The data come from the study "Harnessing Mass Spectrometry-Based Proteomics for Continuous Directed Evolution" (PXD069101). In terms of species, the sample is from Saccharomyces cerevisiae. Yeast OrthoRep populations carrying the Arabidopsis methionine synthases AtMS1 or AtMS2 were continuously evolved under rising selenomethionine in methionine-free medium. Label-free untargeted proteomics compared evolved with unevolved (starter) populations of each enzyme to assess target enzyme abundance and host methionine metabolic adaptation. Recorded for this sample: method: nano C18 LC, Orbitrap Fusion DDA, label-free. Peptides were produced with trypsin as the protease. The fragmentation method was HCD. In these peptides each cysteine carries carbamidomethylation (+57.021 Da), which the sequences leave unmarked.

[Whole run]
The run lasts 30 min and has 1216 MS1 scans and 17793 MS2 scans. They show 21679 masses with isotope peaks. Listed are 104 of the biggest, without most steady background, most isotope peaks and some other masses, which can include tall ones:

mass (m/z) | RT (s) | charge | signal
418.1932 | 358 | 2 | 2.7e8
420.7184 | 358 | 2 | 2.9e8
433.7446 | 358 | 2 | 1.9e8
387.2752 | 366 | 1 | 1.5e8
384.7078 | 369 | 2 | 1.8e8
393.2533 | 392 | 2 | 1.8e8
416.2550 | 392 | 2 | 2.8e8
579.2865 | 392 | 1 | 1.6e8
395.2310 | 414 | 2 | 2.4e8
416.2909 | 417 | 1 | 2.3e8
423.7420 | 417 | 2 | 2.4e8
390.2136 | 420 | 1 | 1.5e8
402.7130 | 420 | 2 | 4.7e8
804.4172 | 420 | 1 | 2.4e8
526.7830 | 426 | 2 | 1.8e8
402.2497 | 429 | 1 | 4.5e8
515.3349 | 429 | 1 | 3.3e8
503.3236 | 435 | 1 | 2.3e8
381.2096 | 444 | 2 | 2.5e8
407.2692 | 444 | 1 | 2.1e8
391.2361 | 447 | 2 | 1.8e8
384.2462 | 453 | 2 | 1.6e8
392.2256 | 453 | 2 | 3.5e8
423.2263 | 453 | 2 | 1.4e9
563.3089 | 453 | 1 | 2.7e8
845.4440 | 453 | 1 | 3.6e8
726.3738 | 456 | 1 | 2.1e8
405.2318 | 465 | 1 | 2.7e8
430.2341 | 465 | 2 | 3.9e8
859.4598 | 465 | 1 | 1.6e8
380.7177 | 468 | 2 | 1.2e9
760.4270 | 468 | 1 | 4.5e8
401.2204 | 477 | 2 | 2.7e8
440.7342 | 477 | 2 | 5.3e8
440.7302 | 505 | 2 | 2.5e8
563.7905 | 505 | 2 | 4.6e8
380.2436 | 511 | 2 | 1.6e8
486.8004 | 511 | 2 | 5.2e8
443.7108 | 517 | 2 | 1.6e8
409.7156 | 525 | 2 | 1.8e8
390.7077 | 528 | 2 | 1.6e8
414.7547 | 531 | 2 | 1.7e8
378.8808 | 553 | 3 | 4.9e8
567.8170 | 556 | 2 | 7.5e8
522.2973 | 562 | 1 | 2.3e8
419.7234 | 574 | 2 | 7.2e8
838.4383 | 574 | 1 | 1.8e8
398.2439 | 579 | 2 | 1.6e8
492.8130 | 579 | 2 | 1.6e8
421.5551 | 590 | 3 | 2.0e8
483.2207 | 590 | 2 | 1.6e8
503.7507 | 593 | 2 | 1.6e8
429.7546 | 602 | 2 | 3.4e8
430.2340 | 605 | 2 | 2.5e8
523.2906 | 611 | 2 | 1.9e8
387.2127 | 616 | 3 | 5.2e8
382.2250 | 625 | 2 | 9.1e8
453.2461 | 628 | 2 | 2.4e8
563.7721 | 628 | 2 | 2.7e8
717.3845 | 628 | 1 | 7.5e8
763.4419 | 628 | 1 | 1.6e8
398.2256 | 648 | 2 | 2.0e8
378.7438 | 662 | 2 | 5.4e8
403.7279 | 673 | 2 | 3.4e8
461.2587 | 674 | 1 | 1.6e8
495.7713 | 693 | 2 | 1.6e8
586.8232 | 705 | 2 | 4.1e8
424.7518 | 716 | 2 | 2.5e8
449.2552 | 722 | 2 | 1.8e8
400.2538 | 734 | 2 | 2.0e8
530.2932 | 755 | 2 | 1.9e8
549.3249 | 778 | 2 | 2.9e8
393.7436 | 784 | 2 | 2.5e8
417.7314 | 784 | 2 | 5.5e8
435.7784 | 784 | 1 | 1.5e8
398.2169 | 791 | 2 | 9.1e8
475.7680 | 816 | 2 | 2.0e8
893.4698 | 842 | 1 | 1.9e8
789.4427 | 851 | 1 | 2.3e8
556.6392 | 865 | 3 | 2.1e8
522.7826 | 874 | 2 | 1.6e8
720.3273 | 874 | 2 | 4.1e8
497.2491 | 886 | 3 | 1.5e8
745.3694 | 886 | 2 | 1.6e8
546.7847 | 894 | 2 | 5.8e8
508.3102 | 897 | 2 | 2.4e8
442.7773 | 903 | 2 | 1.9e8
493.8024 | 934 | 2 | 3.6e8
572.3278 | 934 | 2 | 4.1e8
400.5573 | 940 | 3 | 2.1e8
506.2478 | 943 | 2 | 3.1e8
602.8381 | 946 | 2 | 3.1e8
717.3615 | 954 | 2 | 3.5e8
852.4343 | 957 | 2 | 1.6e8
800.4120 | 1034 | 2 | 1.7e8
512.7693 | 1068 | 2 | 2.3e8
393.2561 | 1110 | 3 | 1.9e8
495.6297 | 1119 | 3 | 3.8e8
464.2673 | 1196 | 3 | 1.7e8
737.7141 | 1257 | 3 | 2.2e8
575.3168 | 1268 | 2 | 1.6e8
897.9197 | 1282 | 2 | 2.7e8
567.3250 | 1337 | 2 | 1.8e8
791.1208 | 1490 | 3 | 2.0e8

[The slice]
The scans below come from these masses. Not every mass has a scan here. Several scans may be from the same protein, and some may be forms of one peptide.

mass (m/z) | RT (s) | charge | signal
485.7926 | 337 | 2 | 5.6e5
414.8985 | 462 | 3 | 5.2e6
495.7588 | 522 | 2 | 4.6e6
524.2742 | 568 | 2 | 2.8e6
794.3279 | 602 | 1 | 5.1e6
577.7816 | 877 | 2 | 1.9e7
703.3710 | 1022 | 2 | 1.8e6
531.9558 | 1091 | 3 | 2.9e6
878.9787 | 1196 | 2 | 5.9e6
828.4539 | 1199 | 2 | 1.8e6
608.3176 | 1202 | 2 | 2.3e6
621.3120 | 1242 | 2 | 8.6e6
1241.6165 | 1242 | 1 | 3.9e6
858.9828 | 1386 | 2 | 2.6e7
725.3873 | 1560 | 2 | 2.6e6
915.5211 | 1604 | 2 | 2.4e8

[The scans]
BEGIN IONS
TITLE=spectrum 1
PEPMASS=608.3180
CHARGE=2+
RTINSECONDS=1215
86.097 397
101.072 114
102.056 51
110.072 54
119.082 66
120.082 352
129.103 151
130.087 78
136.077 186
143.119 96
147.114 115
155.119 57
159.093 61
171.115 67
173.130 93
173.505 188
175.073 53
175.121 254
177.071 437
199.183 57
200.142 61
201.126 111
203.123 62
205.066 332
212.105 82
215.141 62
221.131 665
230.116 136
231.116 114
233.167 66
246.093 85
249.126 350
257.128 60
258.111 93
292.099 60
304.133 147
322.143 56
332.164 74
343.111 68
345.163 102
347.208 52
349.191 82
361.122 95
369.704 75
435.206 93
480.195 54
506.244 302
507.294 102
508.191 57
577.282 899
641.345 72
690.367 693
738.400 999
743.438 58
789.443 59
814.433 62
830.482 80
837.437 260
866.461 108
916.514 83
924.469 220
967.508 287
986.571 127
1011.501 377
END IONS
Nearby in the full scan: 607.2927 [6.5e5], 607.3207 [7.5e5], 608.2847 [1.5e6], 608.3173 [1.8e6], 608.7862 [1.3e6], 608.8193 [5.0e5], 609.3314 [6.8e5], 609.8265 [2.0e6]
Peak annotations: 175.121 (y1), 347.208 (y3), 641.345 (y5), 738.400 (y6), 369.704 (y6++), 866.461 (y7), 967.508 (y8), 249.126 (b2), 231.116 (b2-H2O), 332.164 (b3-H2O), 221.131 (a2), 101.072 (Q immonium), 120.082 (F immonium)
Likeliest peptide: TFTQPFFTAR
Match confidence: 0.99
From: Non-selective voltage-gated ion channel 1 (POR1, P04840)

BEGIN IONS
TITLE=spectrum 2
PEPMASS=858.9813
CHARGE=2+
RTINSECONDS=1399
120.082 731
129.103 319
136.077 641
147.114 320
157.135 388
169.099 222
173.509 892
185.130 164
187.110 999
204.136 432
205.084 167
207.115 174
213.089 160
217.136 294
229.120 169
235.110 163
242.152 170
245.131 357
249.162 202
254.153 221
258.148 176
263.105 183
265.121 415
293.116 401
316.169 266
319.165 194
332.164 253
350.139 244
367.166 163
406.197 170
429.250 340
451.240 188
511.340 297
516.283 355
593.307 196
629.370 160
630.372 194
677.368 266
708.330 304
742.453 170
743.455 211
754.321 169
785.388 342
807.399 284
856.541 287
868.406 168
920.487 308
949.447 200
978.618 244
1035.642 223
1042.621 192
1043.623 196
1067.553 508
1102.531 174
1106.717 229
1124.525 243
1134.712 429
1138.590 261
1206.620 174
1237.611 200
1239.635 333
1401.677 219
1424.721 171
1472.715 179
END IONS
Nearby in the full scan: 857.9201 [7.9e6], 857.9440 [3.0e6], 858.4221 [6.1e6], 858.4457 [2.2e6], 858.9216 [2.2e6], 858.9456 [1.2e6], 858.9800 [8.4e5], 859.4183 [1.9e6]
Peak annotations: 205.084 (y2), 1206.620 (y13), 242.152 (b2), 511.340 (b4), 978.618 (b9), 1035.642 (b10), 1134.712 (b11), 1106.717 (a11), 120.082 (F immonium)
Likeliest peptide: QLLRPGVTLGVGSSFDA
Match confidence: 0.45
From: Non-selective voltage-gated ion channel 1 (POR1, P04840), if the peptide is right

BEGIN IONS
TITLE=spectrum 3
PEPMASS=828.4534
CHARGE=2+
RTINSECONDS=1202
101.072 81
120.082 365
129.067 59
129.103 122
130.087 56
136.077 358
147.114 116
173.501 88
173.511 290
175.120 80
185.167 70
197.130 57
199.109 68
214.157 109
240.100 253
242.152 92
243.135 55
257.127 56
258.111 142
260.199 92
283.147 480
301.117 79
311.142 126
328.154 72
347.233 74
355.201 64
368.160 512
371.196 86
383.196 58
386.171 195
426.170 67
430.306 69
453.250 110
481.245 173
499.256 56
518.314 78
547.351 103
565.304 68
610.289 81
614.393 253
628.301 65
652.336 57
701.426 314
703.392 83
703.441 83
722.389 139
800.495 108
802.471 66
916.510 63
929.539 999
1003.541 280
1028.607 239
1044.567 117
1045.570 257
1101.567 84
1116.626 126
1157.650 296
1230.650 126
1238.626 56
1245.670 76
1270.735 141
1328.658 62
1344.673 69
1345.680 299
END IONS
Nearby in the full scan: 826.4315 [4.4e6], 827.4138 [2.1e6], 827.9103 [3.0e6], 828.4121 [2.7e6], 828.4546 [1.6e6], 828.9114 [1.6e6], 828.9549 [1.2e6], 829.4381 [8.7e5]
Peak annotations: 147.114 (y1), 260.199 (y2), 347.233 (y3), 547.351 (y5), 703.441 (y7), 929.539 (y9), 1028.607 (y10), 1157.650 (y11), 1270.735 (y12), 258.111 (b2), 386.171 (b3), 499.256 (b4), 628.301 (b5), 129.103 (y1-H2O), 130.087 (y1-NH3), 240.100 (b2-H2O), 368.160 (b3-H2O), 481.245 (b4-H2O), 610.289 (b5-H2O), 371.196 (QIE internal), 383.196 (VPEG internal), 101.072 (Q immonium)
Likeliest peptide: EQQIEVPEGVTVSIK
Match confidence: 0.99
From: Large ribosomal subunit protein uL6A (RPL9A, P05738)

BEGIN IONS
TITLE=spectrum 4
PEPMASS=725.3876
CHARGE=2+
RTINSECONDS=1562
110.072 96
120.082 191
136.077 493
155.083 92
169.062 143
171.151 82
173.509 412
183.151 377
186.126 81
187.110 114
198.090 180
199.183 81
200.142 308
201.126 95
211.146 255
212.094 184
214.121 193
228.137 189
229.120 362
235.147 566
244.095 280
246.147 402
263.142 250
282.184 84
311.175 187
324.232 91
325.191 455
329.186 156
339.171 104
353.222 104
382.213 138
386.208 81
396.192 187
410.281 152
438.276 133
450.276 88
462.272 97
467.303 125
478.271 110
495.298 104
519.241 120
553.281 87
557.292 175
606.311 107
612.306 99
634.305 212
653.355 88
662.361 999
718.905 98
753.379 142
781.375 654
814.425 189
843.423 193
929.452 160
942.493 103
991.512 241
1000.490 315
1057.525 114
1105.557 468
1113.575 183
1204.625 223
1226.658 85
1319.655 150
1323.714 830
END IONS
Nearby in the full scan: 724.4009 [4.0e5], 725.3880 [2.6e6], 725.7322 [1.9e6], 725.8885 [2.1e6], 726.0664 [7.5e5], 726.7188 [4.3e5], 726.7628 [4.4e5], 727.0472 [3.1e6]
Peak annotations: 246.147 (y2), 263.142 (b2), 634.305 (b5), 781.375 (b6), 991.512 (b8), 1105.557 (b9), 553.281 (b9++), 1204.625 (b10), 228.137 (y2-H2O), 229.120 (y2-NH3), 235.147 (a2), 606.311 (a5), 753.379 (a6), 325.191 (PIN internal), 519.241 (YAHF internal), 110.072 (H immonium), 120.082 (F immonium), 136.077 (Y immonium)
Likeliest peptide: YVYAHFPINVNI
Match confidence: 0.99
From: Large ribosomal subunit protein uL6A (RPL9A, P05738) (or a close relative)

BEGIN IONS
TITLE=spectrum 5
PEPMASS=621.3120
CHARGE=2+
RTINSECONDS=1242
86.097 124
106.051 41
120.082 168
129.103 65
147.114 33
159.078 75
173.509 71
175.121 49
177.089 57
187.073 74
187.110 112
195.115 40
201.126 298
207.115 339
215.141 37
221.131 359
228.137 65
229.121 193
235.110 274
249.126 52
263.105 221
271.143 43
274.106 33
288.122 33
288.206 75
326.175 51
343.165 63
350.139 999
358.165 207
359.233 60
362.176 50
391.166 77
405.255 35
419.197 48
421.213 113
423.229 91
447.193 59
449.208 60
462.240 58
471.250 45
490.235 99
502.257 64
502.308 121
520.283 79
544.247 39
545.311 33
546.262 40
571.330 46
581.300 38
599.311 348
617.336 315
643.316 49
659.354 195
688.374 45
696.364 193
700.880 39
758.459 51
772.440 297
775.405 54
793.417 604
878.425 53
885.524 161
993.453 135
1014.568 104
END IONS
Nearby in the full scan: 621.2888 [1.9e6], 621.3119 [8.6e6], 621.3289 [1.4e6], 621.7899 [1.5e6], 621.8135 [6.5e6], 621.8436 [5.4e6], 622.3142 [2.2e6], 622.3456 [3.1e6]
Peak annotations: 106.051 (y1), 177.089 (y2), 502.257 (y5), 599.311 (y6), 696.364 (y7), 793.417 (y8), 235.110 (b2), 350.139 (b3), 449.208 (b4), 546.262 (b5), 643.316 (b6), 159.078 (y2-H2O), 274.106 (y3-H2O), 581.300 (y6-H2O), 775.405 (y8-H2O), 207.115 (a2), 421.213 (a4), 187.073 (DA internal), 195.115 (PP internal), 201.126 (ID-CO internal), 229.121 (ID internal), 263.105 (FD internal), 326.175 (PID internal), 362.176 (FDV internal), 405.255 (PPPI internal), 423.229 (PPID internal), 502.308 (PPPPI internal), 520.283 (PPPID internal), 617.336 (PPPPID internal), 86.097 (L/I immonium), 120.082 (F immonium)
Likeliest peptide: SFDVPPPPIDAS
Match confidence: 0.99
From: Phosphoglycerate mutase 1 (GPM1, P00950)

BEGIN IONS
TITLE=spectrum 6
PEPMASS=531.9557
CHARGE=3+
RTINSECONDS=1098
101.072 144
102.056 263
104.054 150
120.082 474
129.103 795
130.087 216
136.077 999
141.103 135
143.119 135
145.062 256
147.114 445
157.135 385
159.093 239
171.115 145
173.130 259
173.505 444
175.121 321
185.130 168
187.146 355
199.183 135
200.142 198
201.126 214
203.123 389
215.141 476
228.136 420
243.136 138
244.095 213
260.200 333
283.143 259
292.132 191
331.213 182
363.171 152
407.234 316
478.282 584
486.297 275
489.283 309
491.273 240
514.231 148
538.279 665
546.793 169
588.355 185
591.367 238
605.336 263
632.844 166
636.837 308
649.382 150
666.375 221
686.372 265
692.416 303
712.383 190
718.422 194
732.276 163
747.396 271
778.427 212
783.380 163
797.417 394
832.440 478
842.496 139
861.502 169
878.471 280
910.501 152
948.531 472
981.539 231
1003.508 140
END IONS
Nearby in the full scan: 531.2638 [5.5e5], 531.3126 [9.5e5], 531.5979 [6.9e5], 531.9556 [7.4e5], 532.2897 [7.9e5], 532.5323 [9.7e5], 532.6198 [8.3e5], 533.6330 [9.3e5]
Peak annotations: 147.114 (y1), 260.200 (y2), 486.297 (y4), 747.396 (y7), 605.336 (b5), 718.422 (b6), 129.103 (y1-H2O), 130.087 (y1-NH3), 102.056 (E immonium), 120.082 (F immonium)
Likeliest peptide: KTFIDLESSSPELK
Match confidence: 0.90
From: Small ribosomal subunit protein eS7B (RPS7B, P48164)

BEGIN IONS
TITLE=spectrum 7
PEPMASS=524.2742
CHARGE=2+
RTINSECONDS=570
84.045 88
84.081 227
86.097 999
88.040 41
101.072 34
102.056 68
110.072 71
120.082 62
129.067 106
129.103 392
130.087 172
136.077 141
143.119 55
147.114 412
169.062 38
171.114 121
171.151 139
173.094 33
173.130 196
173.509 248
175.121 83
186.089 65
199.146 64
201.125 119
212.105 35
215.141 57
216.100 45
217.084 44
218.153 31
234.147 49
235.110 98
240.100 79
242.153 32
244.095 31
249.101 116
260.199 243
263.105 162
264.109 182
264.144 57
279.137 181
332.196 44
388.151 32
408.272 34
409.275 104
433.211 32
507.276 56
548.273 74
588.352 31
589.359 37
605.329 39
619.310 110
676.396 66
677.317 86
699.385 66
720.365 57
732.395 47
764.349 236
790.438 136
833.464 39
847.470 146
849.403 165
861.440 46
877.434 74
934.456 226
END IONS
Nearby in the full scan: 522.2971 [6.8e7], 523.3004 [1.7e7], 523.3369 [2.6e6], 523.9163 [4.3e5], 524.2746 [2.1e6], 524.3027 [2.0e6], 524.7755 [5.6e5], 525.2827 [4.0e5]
Peak annotations: 147.114 (y1), 218.153 (y2), 332.196 (y3), 548.273 (y5), 677.317 (y6), 764.349 (y7), 877.434 (y8), 934.456 (y9), 171.114 (b2), 129.103 (y1-H2O), 130.087 (y1-NH3), 201.125 (y2-NH3), 143.119 (a2), 84.045 (E-H2O immonium), 84.081 (K-NH3 immonium), 86.097 (L/I immonium), 102.056 (E immonium)
Likeliest peptide: IGLSESENAK
Match confidence: 0.99
From: Protein SEY1 (SEY1, Q99287)

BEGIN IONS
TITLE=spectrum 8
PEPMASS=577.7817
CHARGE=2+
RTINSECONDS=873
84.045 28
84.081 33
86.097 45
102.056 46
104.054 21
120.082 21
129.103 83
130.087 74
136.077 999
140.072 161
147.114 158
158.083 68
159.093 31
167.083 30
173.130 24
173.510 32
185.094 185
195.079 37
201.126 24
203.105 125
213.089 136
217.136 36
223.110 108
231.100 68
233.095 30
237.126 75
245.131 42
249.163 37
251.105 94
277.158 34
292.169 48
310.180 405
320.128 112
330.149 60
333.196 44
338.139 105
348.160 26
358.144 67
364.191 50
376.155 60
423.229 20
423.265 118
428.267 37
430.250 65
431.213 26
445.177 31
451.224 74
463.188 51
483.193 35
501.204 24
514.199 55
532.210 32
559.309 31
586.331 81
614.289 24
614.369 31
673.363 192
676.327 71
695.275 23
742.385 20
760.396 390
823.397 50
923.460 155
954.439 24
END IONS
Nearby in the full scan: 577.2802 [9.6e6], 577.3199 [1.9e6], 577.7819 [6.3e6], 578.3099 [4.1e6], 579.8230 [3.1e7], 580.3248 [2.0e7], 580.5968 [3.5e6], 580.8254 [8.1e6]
Peak annotations: 676.327 (y7), 823.397 (y8), 954.439 (y9), 201.126 (b2), 330.149 (y7-NH3++), 173.130 (a2), 104.054 (M immonium), 120.082 (F immonium)
Likeliest peptide: VTMFGAACAAR
Match confidence: 0.60
From: Aminopeptidase 2, mitochondrial (APE2, P32454), if the peptide is right

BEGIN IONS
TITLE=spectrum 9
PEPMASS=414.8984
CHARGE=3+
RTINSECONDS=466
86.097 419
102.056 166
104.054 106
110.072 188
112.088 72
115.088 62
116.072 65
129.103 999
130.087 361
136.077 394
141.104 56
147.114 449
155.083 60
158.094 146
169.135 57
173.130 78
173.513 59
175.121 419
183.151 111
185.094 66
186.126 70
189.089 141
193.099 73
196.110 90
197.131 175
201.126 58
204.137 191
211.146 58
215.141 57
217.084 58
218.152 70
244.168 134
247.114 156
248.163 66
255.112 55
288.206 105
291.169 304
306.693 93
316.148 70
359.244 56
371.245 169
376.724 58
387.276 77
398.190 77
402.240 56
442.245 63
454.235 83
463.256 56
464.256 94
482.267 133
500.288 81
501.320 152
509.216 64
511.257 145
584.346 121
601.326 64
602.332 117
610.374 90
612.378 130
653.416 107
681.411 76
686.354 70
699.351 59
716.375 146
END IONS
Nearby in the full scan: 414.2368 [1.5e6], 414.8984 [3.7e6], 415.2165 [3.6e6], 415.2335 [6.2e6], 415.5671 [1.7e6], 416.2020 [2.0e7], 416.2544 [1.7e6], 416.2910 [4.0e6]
Peak annotations: none made
Likeliest peptide: no peptide assigned

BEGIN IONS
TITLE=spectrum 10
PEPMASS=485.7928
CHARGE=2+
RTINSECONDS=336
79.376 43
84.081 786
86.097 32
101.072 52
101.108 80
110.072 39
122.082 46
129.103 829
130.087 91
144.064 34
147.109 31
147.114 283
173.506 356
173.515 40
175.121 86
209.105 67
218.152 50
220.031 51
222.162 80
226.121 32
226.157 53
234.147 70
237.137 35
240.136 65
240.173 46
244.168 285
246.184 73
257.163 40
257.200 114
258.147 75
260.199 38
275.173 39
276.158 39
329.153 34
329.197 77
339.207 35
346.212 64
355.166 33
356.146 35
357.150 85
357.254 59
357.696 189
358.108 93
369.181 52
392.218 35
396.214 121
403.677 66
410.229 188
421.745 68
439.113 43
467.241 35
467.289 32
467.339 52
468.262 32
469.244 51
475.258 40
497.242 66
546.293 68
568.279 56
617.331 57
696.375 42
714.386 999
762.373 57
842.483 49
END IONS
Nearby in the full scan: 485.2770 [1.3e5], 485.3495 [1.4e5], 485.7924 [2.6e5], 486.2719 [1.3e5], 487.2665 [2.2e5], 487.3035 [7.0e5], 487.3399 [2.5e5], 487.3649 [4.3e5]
Peak annotations: 147.114 (y1), 218.152 (y2), 346.212 (y4), 475.258 (y5), 546.293 (y6), 617.331 (y7), 714.386 (y8), 357.696 (y8++), 842.483 (y9), 421.745 (y9++), 257.200 (b2), 129.103 (y1-H2O), 130.087 (y1-NH3), 696.375 (y8-H2O), 240.173 (b2-NH3), 101.108 (a1), 240.136 (PAA internal), 369.181 (PAAE internal), 497.242 (PAAEGA internal), 84.081 (K-NH3 immonium)
Likeliest peptide: KKPAAEGAAK
Match confidence: 0.99
From: Translation machinery-associated protein 22 (TMA22, P47089)

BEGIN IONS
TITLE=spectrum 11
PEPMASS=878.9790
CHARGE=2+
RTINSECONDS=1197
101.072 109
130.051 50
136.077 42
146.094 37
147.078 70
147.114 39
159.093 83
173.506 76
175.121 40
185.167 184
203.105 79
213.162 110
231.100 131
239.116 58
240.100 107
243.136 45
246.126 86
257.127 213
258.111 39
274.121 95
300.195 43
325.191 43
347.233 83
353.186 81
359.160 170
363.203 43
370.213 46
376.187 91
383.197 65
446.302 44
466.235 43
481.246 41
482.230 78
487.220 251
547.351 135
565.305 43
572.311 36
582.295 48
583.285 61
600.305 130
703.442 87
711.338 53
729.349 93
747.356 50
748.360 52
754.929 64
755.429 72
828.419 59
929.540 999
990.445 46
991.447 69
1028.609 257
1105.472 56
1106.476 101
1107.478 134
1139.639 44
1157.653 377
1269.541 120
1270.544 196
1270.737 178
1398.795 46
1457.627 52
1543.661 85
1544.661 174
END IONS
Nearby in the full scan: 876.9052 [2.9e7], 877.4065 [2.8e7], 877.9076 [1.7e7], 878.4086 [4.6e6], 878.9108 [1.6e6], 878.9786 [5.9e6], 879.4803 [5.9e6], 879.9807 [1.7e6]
Relative to scan 3, the neutral mass is about 101.05 Da heavier. The peaks in common include scan 3's y1, y3, y5, y7, y9, y10, y11 and y12. Moved by the same mass: scan 3's b2 to 359.160 (b3 here), b3 to 487.220 (b4 here), b4 to 600.305 (b5 here), b5 to 729.349 (b6 here).
Peak annotations: 147.114 (y1), 347.233 (y3), 446.302 (y4), 547.351 (y5), 703.442 (y7), 929.540 (y9), 1028.609 (y10), 1157.653 (y11), 1270.737 (y12), 1398.795 (y13), 231.100 (b2), 359.160 (b3), 487.220 (b4), 600.305 (b5), 729.349 (b6), 828.419 (b7), 1139.639 (y11-H2O), 754.929 (y14-H2O++), 582.295 (b5-H2O), 711.338 (b6-H2O), 203.105 (a2), 572.311 (a5), 240.100 (EQ-H2O internal), 243.136 (IE internal), 257.127 (QQ internal), 258.111 (EQ internal), 300.195 (VTV internal), 370.213 (QQI internal), 383.197 (VPEG internal), 101.072 (Q immonium), 755.429 (y14-H2O++ iso1)
Likeliest peptide: TEQQIEVPEGVTVSIK
Match confidence: 0.99
From: Large ribosomal subunit protein uL6A (RPL9A, P05738)

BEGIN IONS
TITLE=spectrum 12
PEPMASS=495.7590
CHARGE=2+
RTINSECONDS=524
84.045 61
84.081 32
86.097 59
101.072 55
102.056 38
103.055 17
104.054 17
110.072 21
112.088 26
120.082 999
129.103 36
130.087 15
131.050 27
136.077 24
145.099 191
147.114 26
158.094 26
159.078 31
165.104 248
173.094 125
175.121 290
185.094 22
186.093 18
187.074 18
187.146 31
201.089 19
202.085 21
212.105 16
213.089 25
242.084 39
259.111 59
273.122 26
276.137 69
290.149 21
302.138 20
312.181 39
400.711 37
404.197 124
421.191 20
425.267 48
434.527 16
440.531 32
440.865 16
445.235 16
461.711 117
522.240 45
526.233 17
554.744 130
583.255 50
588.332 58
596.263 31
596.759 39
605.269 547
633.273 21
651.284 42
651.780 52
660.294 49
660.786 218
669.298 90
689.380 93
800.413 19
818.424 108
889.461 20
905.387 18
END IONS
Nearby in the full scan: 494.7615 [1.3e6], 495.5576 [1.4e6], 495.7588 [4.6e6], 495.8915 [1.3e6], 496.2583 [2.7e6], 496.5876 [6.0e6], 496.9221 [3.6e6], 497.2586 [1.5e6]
Peak annotations: 175.121 (y1), 312.181 (y2), 425.267 (y3), 588.332 (y4), 689.380 (y5), 818.424 (y6), 889.461 (y7), 445.235 (y7++), 173.094 (b2), 302.138 (b3), 158.094 (y1-NH3), 800.413 (y6-H2O), 400.711 (y6-H2O++), 145.099 (a2), 84.045 (E-H2O immonium), 86.097 (L/I immonium), 102.056 (E immonium), 110.072 (H immonium), 112.088 (R-NH3 immonium), 136.077 (Y immonium)
Likeliest peptide: TAETYLHR
Match confidence: 0.99
From: ATP-dependent RNA helicase DHH1 (DHH1, P39517)

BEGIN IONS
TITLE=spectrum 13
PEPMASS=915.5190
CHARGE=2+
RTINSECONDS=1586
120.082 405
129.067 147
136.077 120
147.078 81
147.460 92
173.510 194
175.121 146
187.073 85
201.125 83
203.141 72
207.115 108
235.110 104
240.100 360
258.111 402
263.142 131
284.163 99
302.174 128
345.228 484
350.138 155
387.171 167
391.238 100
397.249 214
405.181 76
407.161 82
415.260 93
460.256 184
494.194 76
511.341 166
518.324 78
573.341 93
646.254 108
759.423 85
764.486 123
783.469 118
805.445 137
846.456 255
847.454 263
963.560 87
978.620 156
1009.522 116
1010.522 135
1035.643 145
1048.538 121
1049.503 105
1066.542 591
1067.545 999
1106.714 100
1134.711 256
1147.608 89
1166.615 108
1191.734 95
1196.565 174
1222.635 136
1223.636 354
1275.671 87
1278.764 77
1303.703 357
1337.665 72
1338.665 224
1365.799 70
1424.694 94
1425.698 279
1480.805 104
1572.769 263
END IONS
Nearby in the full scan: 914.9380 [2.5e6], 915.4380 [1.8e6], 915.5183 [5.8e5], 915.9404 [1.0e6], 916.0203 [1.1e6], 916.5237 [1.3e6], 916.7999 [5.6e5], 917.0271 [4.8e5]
Peak annotations: 203.141 (y2), 1222.635 (y13), 511.341 (b4), 764.486 (b7), 978.620 (b9), 1035.643 (b10), 518.324 (b10++), 1134.711 (b11), 1191.734 (b12), 1278.764 (b13), 1365.799 (b14), 1048.538 (y11-H2O), 1147.608 (y12-H2O), 805.445 (b16-H2O++), 1106.714 (a11), 350.138 (SFD internal), 120.082 (F immonium)
Likeliest peptide: QLLRPGVTLGVGSSFDAL
Match confidence: 0.98
From: Non-selective voltage-gated ion channel 1 (POR1, P04840)

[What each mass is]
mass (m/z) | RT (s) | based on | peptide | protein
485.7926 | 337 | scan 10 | KKPAAEGAAK | TMA22
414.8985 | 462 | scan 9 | unknown | -
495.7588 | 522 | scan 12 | TAETYLHR | DHH1
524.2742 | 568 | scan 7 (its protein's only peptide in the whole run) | IGLSESENAK | SEY1 (rests on one peptide)
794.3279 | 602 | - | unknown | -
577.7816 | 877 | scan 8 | VTMFGAACAAR (uncertain) | APE2, if the peptide is right
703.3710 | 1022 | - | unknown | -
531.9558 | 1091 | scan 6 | KTFIDLESSSPELK | RPS7B
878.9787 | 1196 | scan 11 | TEQQIEVPEGVTVSIK | RPL9A
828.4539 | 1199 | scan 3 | EQQIEVPEGVTVSIK | RPL9A
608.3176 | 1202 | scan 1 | TFTQPFFTAR | POR1
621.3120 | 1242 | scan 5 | SFDVPPPPIDAS | GPM1
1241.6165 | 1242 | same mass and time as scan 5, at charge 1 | SFDVPPPPIDAS | GPM1
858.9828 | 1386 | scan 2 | QLLRPGVTLGVGSSFDA (only a guess) | POR1, if the peptide is right
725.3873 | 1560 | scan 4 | YVYAHFPINVNI | RPL9A (or a close relative)
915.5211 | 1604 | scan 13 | QLLRPGVTLGVGSSFDAL | POR1

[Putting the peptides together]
- Scans 1 and 13: 2 peptides of Non-selective voltage-gated ion channel 1 (POR1, P04840). These scans cover residues 115-124 and 249-266 of its 283 residues. Scan 2 may belong here too.
- Scans 3, 4 and 11: 3 peptides of Large ribosomal subunit protein uL6A (RPL9A, P05738). These scans cover residues 6-21 and 92-103 of its 191 residues. 1 of the peptides could also come from a close relative.